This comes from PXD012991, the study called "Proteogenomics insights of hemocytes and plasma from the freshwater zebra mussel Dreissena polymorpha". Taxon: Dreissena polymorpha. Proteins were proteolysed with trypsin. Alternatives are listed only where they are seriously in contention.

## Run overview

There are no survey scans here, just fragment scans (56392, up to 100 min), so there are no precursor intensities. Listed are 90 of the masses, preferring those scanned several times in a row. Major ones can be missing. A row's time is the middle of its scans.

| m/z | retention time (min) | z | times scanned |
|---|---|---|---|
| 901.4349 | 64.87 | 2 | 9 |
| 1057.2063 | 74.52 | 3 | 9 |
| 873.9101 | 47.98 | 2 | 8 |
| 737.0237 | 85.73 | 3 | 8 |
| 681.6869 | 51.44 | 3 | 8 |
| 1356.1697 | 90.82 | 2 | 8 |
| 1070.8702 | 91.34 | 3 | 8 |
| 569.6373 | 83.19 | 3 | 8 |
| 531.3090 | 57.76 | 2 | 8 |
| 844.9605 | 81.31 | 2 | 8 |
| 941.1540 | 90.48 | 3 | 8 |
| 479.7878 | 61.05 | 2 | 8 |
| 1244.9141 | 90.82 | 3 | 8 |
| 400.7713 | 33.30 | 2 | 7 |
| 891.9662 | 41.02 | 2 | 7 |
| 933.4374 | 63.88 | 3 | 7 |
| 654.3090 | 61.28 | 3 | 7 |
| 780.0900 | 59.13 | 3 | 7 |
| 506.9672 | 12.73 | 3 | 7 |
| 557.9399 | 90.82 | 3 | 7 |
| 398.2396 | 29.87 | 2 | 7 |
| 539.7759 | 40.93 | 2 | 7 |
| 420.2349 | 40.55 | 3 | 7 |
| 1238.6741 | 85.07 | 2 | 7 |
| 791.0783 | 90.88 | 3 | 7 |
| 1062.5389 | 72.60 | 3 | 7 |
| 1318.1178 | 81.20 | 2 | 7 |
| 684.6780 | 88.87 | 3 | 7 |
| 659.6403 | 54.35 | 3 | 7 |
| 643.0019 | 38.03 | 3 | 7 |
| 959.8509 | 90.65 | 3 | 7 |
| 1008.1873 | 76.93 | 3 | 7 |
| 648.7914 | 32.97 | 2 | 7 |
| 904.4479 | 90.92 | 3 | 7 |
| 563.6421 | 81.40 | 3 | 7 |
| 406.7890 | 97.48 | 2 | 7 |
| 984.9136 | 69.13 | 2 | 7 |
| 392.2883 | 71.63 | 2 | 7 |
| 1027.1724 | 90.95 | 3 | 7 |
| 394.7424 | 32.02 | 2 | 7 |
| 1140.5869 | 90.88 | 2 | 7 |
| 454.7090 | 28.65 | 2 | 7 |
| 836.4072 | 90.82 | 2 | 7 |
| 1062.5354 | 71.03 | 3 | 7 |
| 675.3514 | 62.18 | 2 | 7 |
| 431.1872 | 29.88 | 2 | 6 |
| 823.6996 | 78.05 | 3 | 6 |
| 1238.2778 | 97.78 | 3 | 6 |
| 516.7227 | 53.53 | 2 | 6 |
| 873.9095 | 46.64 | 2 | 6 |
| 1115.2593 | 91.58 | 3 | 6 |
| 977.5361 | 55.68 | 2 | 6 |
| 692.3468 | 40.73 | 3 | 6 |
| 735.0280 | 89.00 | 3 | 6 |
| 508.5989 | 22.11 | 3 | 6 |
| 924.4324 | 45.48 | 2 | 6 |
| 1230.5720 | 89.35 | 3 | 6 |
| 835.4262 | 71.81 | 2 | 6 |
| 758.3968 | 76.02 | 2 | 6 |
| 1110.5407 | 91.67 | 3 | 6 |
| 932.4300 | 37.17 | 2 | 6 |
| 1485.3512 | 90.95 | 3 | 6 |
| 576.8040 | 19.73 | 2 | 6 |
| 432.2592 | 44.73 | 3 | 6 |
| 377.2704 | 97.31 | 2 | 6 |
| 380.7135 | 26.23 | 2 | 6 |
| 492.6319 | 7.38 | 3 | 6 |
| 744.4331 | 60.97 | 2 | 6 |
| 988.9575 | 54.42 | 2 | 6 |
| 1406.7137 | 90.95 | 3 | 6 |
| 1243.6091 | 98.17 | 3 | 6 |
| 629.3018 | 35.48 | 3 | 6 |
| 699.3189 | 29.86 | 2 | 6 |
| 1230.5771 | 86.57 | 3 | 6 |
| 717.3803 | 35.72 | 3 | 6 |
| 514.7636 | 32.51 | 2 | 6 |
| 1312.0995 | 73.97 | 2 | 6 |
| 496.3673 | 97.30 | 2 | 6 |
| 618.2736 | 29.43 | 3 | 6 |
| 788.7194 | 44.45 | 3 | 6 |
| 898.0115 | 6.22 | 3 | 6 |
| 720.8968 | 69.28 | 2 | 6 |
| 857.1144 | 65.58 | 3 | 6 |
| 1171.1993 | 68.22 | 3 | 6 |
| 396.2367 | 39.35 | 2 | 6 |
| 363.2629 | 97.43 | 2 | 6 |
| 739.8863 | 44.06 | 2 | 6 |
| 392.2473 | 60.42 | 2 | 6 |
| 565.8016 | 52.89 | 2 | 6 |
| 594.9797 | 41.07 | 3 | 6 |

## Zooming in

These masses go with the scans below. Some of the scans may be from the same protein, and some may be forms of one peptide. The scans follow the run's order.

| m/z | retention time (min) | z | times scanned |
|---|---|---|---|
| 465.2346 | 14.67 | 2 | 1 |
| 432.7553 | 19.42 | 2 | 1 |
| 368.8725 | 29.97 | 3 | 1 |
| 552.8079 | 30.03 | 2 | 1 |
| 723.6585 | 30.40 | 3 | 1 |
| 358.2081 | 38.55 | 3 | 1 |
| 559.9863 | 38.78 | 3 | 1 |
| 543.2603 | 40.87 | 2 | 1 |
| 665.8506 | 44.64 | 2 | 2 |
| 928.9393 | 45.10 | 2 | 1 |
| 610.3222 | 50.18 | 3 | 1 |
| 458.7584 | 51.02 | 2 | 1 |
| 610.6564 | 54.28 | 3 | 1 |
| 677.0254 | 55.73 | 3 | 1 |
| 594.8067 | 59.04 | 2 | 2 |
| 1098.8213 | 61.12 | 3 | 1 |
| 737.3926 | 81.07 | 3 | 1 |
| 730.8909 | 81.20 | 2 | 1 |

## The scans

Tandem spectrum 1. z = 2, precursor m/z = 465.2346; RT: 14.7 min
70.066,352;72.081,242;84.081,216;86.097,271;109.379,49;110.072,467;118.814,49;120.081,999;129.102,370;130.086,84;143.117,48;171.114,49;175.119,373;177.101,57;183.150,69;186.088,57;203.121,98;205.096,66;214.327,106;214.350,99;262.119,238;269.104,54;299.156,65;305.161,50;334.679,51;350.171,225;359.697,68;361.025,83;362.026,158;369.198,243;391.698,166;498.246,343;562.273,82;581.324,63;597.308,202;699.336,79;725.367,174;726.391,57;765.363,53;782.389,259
Fragment assignments: 175.119 = y1 +R; 369.198 = y3 +HG; 498.246 = y4 +E; 597.308 = y5 +V; 299.156 = y5^2; 334.679 = y6^2 +A; 725.367 = y7 +G; 782.389 = y8 +G; 391.698 = y8^2; 205.096 = b2 +FG; 262.119 = b3 +G; 765.363 = y8-17; 177.101 = a2; 143.117 = int(AV-28); 171.114 = int(AV); 186.088 = int(GGA); 72.081 = V immonium; 110.072 = H immonium; 120.081 = F immonium
Likeliest peptide: FGGAVEHGR [almost certain]

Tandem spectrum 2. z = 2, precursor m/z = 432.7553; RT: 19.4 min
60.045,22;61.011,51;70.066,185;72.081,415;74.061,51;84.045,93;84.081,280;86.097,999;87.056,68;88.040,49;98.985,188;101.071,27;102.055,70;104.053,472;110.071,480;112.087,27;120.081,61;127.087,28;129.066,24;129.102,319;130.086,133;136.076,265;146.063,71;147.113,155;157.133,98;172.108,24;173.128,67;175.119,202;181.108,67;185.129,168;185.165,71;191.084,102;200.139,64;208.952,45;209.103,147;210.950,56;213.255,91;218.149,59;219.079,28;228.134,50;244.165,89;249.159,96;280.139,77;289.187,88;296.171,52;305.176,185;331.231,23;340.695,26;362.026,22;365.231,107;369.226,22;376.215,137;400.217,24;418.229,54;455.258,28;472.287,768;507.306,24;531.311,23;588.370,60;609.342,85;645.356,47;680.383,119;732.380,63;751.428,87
Fragment assignments: 175.119 = y1 +R; 472.287 = y4 +PSL; 609.342 = y5 +H; 305.176 = y5^2; 680.383 = y6 +A; 340.695 = y6^2; 751.428 = y7 +A; 376.215 = y7^2; 185.129 = b2 +IA; 455.258 = y4-17; 228.134 = y4-17^2; 296.171 = y5-18^2; 157.133 = a2; 181.108 = int(AH-28); 209.103 = int(AH); 280.139 = int(AAH); 60.045 = S immonium; 70.066 = P immonium; 86.097 = L/I immonium; 110.071 = H immonium; 112.087 = R-17 immonium
Likeliest peptide: IAAHPSLR [highly likely]

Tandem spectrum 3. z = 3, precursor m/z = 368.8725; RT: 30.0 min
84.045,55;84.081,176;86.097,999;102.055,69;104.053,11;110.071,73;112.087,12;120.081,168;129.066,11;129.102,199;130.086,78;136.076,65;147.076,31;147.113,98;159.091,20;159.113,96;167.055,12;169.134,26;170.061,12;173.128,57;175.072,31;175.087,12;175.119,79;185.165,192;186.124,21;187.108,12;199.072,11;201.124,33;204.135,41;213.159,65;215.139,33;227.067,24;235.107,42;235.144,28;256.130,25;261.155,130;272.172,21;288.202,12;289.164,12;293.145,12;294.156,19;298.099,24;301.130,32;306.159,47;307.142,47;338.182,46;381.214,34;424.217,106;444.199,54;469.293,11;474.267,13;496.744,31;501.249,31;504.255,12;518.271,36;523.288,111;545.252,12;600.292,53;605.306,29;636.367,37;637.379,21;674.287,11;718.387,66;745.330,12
Fragment assignments: 147.113 = y1 +K; 381.214 = y3 +YA; 518.271 = y4 +H; 718.387 = y6 +SI; 201.124 = b2 +IS; 129.102 = y1-18; 130.086 = y1-17; 501.249 = y4-17; 173.128 = a2; 338.182 = int(SIH); 84.081 = K-17 immonium; 86.097 = L/I immonium; 110.071 = H immonium; 136.076 = Y immonium
Likeliest peptide: ISSVSIHYAK [almost certain]

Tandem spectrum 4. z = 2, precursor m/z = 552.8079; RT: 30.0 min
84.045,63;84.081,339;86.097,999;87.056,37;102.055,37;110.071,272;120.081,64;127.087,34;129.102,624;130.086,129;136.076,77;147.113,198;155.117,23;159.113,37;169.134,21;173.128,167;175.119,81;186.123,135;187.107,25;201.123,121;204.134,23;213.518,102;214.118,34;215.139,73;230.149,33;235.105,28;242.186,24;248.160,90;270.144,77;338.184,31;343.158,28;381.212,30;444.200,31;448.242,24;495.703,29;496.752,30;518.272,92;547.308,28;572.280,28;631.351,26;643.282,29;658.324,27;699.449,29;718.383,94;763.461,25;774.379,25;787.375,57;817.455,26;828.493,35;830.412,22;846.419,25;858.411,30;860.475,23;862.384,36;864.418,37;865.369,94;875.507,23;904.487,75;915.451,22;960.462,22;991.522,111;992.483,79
Same neutral mass as scan 3, at another charge and at about the same time. Recurring here: that scan's b2, y1, y3, y4 and y6.
Fragment assignments: 147.113 = y1 +K; 381.212 = y3 +YA; 518.272 = y4 +H; 631.351 = y5 +I; 718.383 = y6 +S; 817.455 = y7 +V; 904.487 = y8 +S; 991.522 = y9 +S; 201.123 = b2 +IS; 129.102 = y1-18; 130.086 = y1-17; 270.144 = b3-18; 173.128 = a2; 159.113 = int(SV-28); 187.107 = int(SV); 235.105 = int(YA); 338.184 = int(SIH); 84.081 = K-17 immonium; 86.097 = L/I immonium; 110.071 = H immonium; 136.076 = Y immonium
Likeliest peptide: ISSVSIHYAK [almost certain]

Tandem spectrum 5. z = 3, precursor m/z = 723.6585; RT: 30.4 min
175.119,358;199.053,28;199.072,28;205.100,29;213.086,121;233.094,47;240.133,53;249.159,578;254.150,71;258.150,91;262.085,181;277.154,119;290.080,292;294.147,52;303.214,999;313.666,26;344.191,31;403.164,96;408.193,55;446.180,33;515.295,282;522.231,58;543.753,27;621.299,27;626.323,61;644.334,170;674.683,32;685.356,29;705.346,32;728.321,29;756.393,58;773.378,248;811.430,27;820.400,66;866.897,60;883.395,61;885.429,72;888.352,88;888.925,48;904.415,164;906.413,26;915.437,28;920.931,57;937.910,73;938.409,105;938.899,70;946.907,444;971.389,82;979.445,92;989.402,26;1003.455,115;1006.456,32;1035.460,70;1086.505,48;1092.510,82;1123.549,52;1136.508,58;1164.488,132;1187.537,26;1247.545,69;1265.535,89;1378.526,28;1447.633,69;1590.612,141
Fragment assignments: 175.119 = y1 +R; 303.214 = y2 +K; 515.295 = y4 +PD; 258.150 = y4^2; 644.334 = y5 +E; 773.378 = y6 +E; 904.415 = y7 +M; 1447.633 = y12; 866.897 = y14^2 +ER; 946.907 = y15^2 +C(+57.02); 1003.455 = y16^2 +L; 277.154 = b2 +YL; 906.413 = b7; 1035.460 = b8 +E; 1164.488 = b9 +E; 1265.535 = b10 +T; 626.323 = y5-18; 313.666 = y5-18^2; 937.910 = y15-18^2; 1247.545 = b10-18; 989.402 = b16-17^2; 249.159 = a2; 1136.508 = a9; 205.100 = int(TM-28); 213.086 = int(PD); 233.094 = int(TM); 262.085 = int(C(+57.02)E-28); 290.080 = int(C(+57.02)E); 403.164 = int(LC(+57.02)E); 446.180 = int(C(+57.02)ER); 938.409 = y15-18^2 M+1
Likeliest peptide: YLC(+57.02)ERPSEETMEEPDKR [almost certain]

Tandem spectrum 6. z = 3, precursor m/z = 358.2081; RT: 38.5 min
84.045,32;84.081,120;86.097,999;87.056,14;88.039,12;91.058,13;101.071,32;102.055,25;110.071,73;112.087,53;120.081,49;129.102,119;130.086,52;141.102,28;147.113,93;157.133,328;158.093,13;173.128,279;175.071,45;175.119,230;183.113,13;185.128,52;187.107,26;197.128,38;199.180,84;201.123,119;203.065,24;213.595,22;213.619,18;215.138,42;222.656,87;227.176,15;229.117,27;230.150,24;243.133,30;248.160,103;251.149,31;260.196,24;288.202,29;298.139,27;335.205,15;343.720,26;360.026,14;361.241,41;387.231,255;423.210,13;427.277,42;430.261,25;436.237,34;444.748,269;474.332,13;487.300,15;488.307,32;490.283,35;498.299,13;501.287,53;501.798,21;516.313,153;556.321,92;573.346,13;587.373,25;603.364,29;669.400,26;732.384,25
Fragment assignments: 175.119 = y1 +R; 222.656 = y3^2 +LR; 573.346 = y4 +E; 343.720 = y5^2 +L; 387.231 = y6^2 +S; 444.748 = y7^2 +D; 501.287 = y8^2 +L; 185.128 = b2 +AL; 158.093 = y1-17; 427.277 = y3-17; 556.321 = y4-17; 669.400 = y5-17; 335.205 = y5-17^2; 436.237 = y7-17^2; 157.133 = a2; 173.128 = int(SL-28); 175.071 = int(DS-28); 183.113 = int(SL-18); 201.123 = int(SL); 203.065 = int(DS); 215.138 = int(LE-28); 229.117 = int(LD); 243.133 = int(LE); 84.045 = E-18 immonium; 86.097 = L/I immonium; 88.039 = D immonium; 102.055 = E immonium; 112.087 = R-17 immonium
Likeliest peptide: ALDSLELRR [almost certain]

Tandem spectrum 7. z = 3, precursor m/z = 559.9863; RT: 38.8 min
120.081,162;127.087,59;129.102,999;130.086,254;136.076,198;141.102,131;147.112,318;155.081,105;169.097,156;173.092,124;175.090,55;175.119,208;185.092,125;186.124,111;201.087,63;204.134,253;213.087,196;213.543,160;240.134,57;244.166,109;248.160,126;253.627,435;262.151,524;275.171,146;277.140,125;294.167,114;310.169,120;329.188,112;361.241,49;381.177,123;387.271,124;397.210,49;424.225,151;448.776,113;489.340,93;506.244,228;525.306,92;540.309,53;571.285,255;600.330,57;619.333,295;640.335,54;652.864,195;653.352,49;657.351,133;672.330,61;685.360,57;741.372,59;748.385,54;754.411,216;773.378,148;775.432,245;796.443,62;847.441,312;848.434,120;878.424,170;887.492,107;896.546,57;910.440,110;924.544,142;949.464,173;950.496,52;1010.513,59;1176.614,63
Fragment assignments: 147.112 = y1 +K; 204.134 = y2 +G; 275.171 = y3 +A; 600.330 = y6 +PEV; 657.351 = y7 +G; 329.188 = y7^2; 754.411 = y8 +P; 775.432 = y15^2; 186.124 = b2 +KG; 924.544 = b8; 652.864 = b12^2; 129.102 = y1-18; 130.086 = y1-17; 640.335 = y7-17; 169.097 = b2-17; 896.546 = a8; 381.177 = int(PGPE); 397.210 = int(PEVA); 120.081 = F immonium
Likeliest peptide: KGQFRPPLPGPEVAGK [almost certain]

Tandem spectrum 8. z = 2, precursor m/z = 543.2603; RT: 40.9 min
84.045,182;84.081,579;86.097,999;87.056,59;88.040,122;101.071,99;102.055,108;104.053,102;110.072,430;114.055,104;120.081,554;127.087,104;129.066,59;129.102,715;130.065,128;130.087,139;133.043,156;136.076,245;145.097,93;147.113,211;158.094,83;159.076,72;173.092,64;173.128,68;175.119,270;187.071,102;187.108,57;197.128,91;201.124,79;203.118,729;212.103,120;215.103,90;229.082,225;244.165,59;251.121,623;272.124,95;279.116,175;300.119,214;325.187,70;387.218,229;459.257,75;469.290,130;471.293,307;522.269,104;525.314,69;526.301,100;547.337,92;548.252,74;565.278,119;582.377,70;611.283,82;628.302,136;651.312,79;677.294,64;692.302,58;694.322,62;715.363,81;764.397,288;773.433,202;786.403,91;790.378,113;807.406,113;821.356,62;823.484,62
Fragment assignments: 147.113 = y1 +K; 471.293 = y4 +PNL; 715.363 = y6 +ED; 786.403 = y7 +A; 114.055 = b1 +(+42.01)-A; 229.082 = b2 +D; 300.119 = b3 +A; 129.102 = y1-18; 130.087 = y1-17; 272.124 = a3; 325.187 = int(PNL); 84.045 = E-18 immonium; 84.081 = K-17 immonium; 86.097 = L/I immonium; 87.056 = N immonium; 88.040 = D immonium; 102.055 = E immonium
Likeliest peptide: (+42.01)-ADAAEDPNLK [almost certain]

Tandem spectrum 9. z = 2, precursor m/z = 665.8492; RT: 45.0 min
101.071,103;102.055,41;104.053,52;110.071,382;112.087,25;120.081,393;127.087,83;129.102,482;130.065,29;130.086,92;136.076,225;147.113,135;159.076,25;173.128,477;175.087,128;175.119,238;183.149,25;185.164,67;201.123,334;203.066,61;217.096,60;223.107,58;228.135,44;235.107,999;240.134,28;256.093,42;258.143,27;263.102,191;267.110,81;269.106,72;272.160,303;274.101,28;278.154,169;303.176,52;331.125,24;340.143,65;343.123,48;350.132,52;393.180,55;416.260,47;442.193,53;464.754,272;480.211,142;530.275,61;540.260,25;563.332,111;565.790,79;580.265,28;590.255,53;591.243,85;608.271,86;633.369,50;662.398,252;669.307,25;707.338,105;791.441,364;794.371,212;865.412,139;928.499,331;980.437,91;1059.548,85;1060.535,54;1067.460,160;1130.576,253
Fragment assignments: 175.119 = y1 +R; 303.176 = y2 +Q; 416.260 = y3 +L; 563.332 = y4 +F; 662.398 = y5 +V; 791.441 = y6 +E; 928.499 = y7 +H; 464.754 = y7^2; 1059.548 = y8 +M; 530.275 = y8^2; 1130.576 = y9 +A; 565.790 = y9^2; 201.123 = b2 +TV; 272.160 = b3 +A; 540.260 = b5 +MH; 669.307 = b6 +E; 173.128 = a2; 267.110 = int(HE); 269.106 = int(MH); 340.143 = int(AMH); 101.071 = Q immonium; 102.055 = E immonium; 104.053 = M immonium; 110.071 = H immonium; 112.087 = R-17 immonium; 120.081 = F immonium
Likeliest peptide: TVAMHEVFLQR [almost certain]

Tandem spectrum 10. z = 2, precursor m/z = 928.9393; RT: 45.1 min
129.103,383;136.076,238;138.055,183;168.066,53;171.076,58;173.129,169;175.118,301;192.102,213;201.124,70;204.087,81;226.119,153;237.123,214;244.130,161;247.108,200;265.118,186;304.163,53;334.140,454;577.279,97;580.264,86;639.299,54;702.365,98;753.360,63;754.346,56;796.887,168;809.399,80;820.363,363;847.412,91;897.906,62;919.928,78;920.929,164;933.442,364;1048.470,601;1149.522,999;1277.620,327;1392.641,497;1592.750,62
Fragment assignments: 175.118 = y1 +R; 304.163 = y2 +E; 577.279 = y4 +C(+57.02)L; 820.363 = y6 +NE; 933.442 = y7 +I; 1048.470 = y8 +D; 1149.522 = y9 +T; 1277.620 = y10 +K; 639.299 = y10^2; 1392.641 = y11 +D; 753.360 = y12^2 +L; 1592.750 = y13 +S; 796.887 = y13^2; 847.412 = y14^2 +T; 265.118 = b2 +YT; 580.264 = b5 +SLD; 809.399 = b7 +KT; 247.108 = b2-18; 334.140 = b3-18; 237.123 = a2; 919.928 = p-18^2; 173.129 = int(SL-28); 201.124 = int(SL); 244.130 = int(DK); 136.076 = Y immonium
Likeliest peptide: YTSLDKTDINEC(+57.02)LER [almost certain]

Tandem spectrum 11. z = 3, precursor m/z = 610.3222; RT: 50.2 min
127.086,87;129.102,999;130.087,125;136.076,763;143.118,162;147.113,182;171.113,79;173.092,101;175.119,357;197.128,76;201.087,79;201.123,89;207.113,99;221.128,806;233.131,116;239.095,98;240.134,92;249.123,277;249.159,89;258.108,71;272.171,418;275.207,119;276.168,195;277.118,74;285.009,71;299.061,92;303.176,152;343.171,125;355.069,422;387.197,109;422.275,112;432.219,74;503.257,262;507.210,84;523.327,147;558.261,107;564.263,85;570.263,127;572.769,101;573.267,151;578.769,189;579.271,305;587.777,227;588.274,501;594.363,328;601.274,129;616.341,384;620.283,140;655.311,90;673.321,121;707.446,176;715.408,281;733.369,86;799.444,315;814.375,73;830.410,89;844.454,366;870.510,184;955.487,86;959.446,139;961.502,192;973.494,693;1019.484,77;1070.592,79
Fragment assignments: 147.113 = y1 +K; 275.207 = y2 +K; 422.275 = y3 +F; 523.327 = y4 +T; 594.363 = y5 +A; 707.446 = y6 +L; 870.510 = y7 +Y; 1070.592 = y9 +AE; 830.410 = b7; 959.446 = b8 +E; 129.102 = y1-18; 130.087 = y1-17; 136.076 = Y immonium
Likeliest peptide: MKQELEAEYLATFKK [almost certain]
Further peaks fit a co-eluting peptide: TFEEVIAEQR (2+), giving 175.119 = y1; 249.123 = b2; 303.176 = y2; 432.219 = y3; 503.257 = y4; 507.210 = b4; 616.341 = y5; 715.408 = y6; 844.454 = y7; 973.494 = y8

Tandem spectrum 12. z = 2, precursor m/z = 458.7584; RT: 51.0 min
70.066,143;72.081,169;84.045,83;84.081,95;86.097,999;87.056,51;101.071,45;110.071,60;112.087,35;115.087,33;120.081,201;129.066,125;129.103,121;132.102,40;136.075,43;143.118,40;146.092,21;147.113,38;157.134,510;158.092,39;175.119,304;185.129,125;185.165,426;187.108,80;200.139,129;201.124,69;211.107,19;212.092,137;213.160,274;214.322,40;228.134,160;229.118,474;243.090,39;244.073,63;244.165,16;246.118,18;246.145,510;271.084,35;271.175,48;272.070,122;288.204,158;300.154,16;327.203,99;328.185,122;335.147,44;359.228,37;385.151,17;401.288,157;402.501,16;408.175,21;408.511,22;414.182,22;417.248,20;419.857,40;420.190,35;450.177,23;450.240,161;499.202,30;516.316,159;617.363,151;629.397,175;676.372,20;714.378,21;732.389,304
Compared with scan 6, the neutral mass is about 156.10 Da lighter. Shared peaks include scan 6's b2 and y1. Moved by the same mass: scan 6's y4 to 417.248 (y3 here).
Fragment assignments: 175.119 = y1 +R; 288.204 = y2 +L; 417.248 = y3 +E; 617.363 = y5 +SL; 732.389 = y6 +D; 185.129 = b2 +AL; 300.154 = b3 +D; 158.092 = y1-17; 271.175 = y2-17; 714.378 = y6-18; 157.134 = a2; 84.045 = E-18 immonium; 86.097 = L/I immonium; 112.087 = R-17 immonium
Likeliest peptide: ALDSLELR [highly likely]

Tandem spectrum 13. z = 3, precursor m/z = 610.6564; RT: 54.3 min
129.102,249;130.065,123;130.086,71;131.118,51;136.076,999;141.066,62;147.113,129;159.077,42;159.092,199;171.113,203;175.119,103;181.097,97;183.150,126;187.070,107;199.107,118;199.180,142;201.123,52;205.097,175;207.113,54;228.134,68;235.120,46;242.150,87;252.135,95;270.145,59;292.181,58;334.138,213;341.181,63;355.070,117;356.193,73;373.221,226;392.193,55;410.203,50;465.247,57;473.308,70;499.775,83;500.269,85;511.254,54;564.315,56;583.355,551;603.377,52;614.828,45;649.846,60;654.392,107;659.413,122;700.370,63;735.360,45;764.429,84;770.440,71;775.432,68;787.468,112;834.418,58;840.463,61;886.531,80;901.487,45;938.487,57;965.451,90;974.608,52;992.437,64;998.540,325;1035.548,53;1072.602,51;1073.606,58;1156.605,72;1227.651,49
Fragment assignments: 147.113 = y1 +K; 465.247 = y4 +NGF; 564.315 = y5 +V; 764.429 = y7 +SI; 901.487 = y8 +H; 998.540 = y9 +P; 499.775 = y9^2; 1156.605 = y11 +SA; 1227.651 = y12 +A; 649.846 = y13^2 +A; 700.370 = y14^2 +T; 171.113 = b2 +IG; 129.102 = y1-18; 130.086 = y1-17; 252.135 = int(PTA-18); 270.145 = int(PTA); 341.181 = int(PTAA); 136.076 = Y immonium
Likeliest peptide: IGYPTAASAPHSIVNGFK [almost certain]

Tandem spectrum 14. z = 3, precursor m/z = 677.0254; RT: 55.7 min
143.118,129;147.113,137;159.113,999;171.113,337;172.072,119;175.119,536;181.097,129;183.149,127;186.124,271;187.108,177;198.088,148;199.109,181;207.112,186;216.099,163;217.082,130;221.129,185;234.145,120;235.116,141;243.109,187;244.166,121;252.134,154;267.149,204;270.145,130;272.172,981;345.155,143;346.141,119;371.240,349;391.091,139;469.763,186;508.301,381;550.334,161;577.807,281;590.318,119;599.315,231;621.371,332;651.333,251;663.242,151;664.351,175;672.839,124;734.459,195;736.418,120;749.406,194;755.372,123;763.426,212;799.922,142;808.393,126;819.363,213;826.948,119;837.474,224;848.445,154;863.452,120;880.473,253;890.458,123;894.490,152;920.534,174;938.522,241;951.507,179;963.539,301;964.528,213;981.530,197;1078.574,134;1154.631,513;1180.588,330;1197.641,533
Relative to scan 13, the neutral mass is about 199.11 Da heavier. Shared peaks include scan 13's b2. Moved by the same mass, divided by the ion's charge: scan 13's y4 to 664.351 (y5 here), y5 to 763.426 (y6 here), y7 to 963.539 (y8 here), y9 to 1197.641 (y10 here), y13^2 to 749.406 (y14^2 here).
Fragment assignments: 175.119 = y1 +R; 664.351 = y5; 763.426 = y6 +V; 963.539 = y8 +SI; 1197.641 = y10 +PH; 749.406 = y14^2; 799.922 = y15^2 +T; 848.445 = y16^2 +P; 171.113 = b2 +IG; 267.149 = y4-17^2; 590.318 = y10-18^2; 143.118 = a2; 252.134 = int(PTA-18); 270.145 = int(PTA)
Likeliest peptide: IGYPTAASAPHSIVNGFK(+43.01)R [more likely than not]

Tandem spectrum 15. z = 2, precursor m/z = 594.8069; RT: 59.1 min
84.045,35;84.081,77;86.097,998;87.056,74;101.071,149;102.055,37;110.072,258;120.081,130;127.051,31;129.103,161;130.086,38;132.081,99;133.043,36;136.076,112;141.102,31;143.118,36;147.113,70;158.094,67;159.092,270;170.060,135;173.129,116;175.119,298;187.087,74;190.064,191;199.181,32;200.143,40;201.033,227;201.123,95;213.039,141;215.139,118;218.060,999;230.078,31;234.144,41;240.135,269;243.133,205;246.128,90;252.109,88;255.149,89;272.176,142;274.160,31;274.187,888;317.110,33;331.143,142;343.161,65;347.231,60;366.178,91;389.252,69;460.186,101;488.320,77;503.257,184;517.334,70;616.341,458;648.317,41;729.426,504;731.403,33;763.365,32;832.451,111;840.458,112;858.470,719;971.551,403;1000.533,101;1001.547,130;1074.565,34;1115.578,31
Fragment assignments: 175.119 = y1 +R; 274.187 = y2 +V; 503.257 = y4 +ND; 616.341 = y5 +L; 729.426 = y6 +I; 858.470 = y7 +E; 971.551 = y8 +I; 218.060 = b2 +GC(+57.02); 331.143 = b3 +I; 460.186 = b4 +E; 158.094 = y1-17; 840.458 = y7-18; 190.064 = a2; 215.139 = int(IE-28); 230.078 = int(ND); 243.133 = int(IE); 343.161 = int(LND); 84.045 = E-18 immonium; 86.097 = L/I immonium; 87.056 = N immonium; 102.055 = E immonium; 133.043 = C(cam) immonium
Likeliest peptide: GC(+57.02)IEILNDVR [almost certain]
Further peaks fit a co-eluting peptide: WIDLHNPATNEVITR (3+), giving 389.252 = y3; 488.320 = y4; 731.403 = y6; 832.451 = y7

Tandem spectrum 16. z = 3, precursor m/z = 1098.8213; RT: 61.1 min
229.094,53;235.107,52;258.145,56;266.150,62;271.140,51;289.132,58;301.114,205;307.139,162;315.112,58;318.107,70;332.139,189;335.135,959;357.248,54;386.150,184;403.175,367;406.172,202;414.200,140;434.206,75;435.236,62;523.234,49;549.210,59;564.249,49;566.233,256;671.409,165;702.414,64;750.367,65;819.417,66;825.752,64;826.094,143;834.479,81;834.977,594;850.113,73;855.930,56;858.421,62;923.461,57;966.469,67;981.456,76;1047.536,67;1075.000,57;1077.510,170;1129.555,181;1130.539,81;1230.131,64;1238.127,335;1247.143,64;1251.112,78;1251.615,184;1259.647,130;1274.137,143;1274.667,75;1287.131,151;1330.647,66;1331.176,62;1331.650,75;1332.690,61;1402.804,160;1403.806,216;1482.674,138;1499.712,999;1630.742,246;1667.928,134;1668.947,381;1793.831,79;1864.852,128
Fragment assignments: none
Likeliest peptide: none found

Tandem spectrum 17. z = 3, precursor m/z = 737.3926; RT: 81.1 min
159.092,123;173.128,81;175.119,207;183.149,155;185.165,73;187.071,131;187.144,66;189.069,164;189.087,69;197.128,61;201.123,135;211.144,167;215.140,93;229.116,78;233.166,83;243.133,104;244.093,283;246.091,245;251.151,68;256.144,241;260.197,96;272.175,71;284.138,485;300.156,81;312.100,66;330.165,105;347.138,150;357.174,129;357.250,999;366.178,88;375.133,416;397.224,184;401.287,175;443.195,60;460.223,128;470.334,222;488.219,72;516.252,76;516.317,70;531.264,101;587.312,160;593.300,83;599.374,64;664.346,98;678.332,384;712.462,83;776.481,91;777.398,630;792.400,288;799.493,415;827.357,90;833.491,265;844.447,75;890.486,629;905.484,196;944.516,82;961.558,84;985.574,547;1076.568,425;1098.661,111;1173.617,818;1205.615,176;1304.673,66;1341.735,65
Fragment assignments: 175.119 = y1 +R; 401.287 = y3 +LL; 516.317 = y4 +D; 776.481 = y6 +FL; 833.491 = y7 +G; 961.558 = y8 +Q; 1076.568 = y9 +D; 1205.615 = y10 +E; 1304.673 = y11 +V; 251.151 = b2 +LH; 366.178 = b3 +D; 593.300 = b5 +IN; 664.346 = b6 +A; 792.400 = b7 +Q; 905.484 = b8 +L; 944.516 = y8-17
Likeliest peptide: LHDINAQLVEDQGFLDLLR at M+1 [almost certain]

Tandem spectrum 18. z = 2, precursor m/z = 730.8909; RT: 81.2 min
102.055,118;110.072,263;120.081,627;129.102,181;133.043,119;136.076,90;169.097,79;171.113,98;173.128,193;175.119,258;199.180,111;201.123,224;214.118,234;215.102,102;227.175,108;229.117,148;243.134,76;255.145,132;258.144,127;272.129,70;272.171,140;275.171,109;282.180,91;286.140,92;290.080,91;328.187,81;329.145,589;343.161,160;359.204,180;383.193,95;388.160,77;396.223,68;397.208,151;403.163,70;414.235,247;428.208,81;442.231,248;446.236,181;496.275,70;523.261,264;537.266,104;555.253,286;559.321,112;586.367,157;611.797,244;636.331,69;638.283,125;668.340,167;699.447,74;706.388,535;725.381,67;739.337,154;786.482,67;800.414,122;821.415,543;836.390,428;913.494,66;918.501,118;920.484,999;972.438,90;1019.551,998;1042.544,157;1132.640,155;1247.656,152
Fragment assignments: 175.119 = y1 +R; 272.171 = y2 +P; 359.204 = y3 +S; 446.236 = y4 +S; 559.321 = y5 +I; 706.388 = y6 +F; 821.415 = y7 +D; 920.484 = y8 +V; 1019.551 = y9 +V; 1132.640 = y10 +I; 1247.656 = y11 +D; 214.118 = b3 +GGV; 329.145 = b4 +D; 442.231 = b5 +I; 255.145 = y2-17; 414.235 = a5; 173.128 = int(IS-28); 201.123 = int(IS); 215.102 = int(VD); 229.117 = int(DI); 328.187 = int(VDI); 120.081 = F immonium
Likeliest peptide: GGVDIVVDFISSPR [almost certain]
Further peaks fit a co-eluting peptide: KLGGTVEDIELIDGLVFDQK (3+), giving 275.171 = y2; 537.266 = y4; 636.331 = y5; 800.414 = b8; 913.494 = b9; 1042.544 = b10

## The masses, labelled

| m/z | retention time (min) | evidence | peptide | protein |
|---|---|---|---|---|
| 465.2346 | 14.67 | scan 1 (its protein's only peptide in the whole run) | FGGAVEHGR | 2-oxo-4-hydroxy-4-carboxy-5-ureidoimidazoline decarboxylase (A0A9D4JR63) (rests on one peptide) |
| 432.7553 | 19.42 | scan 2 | IAAHPSLR | PX domain-containing protein (A0A9D4R636) |
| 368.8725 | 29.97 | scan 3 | ISSVSIHYAK | SRCR domain-containing protein (A0A9D4LT44) |
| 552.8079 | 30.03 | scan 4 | ISSVSIHYAK | SRCR domain-containing protein (A0A9D4LT44) |
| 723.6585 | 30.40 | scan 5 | YLC(+57.02)ERPSEETMEEPDKR | SRCR domain-containing protein (A0A9D4LT44) |
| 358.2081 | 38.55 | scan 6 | ALDSLELRR | Importin subunit alpha (A0A9D4D6W7) |
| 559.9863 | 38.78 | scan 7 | KGQFRPPLPGPEVAGK | Enoyl reductase (ER) domain-containing protein (A0A9D4S1U4) |
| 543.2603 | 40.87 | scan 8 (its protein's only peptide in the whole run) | (+42.01)-ADAAEDPNLK | Death-associated protein 1 (A0A9D4I457) (rests on one peptide) |
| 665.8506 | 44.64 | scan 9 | TVAMHEVFLQR | PX domain-containing protein (A0A9D4R636) |
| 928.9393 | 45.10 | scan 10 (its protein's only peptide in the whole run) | YTSLDKTDINEC(+57.02)LER | EF-hand domain-containing protein (A0A9D4K5L5) (rests on one peptide) |
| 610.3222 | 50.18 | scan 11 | MKQELEAEYLATFKK | PX domain-containing protein (A0A9D4R636) |
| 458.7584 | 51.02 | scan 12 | ALDSLELR | Importin subunit alpha (A0A9D4D6W7) |
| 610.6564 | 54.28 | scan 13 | IGYPTAASAPHSIVNGFK | Large ribosomal subunit protein uL10 (A0A9D4HDA6) |
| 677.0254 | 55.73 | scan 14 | IGYPTAASAPHSIVNGFK(+43.01)R (uncertain) | Large ribosomal subunit protein uL10 (A0A9D4HDA6), if the peptide is right |
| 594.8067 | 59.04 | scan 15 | GC(+57.02)IEILNDVR | Large ribosomal subunit protein uL10 (A0A9D4HDA6) |
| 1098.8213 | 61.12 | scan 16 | unlabelled | - |
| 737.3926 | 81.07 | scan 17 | LHDINAQLVEDQGFLDLLR at M+1 | Clathrin/coatomer adaptor adaptin-like N-terminal domain-containing protein (A0A9D4MTF9) |
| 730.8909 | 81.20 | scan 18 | GGVDIVVDFISSPR | Enoyl reductase (ER) domain-containing protein (A0A9D4S1U4) |

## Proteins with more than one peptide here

- Scans 2, 9 and 11: 3 peptides of PX domain-containing protein (DPMN_098890, A0A9D4R636). These scans cover residues 96-129 of its 162 residues.
- Scans 3, 4 and 5: 2 peptides of SRCR domain-containing protein (DPMN_026700, A0A9D4LT44). These scans cover residues 265-274 and 338-354 of its 371 residues.
- Scans 6 and 12: 2 peptides of Importin subunit alpha (DPMN_044997, A0A9D4D6W7). These scans cover residues 18-26 of its 534 residues.
- Scans 7 and 18: 2 peptides of Enoyl reductase (ER) domain-containing protein (DPMN_012866, A0A9D4S1U4). These scans cover residues 65-80 and 240-253 of its 363 residues.
- Scans 13 and 15: 2 peptides of Large ribosomal subunit protein uL10 (DPMN_073037, A0A9D4HDA6). These scans cover residues 63-72 and 142-159 of its 183 residues. Scan 14 may belong here too.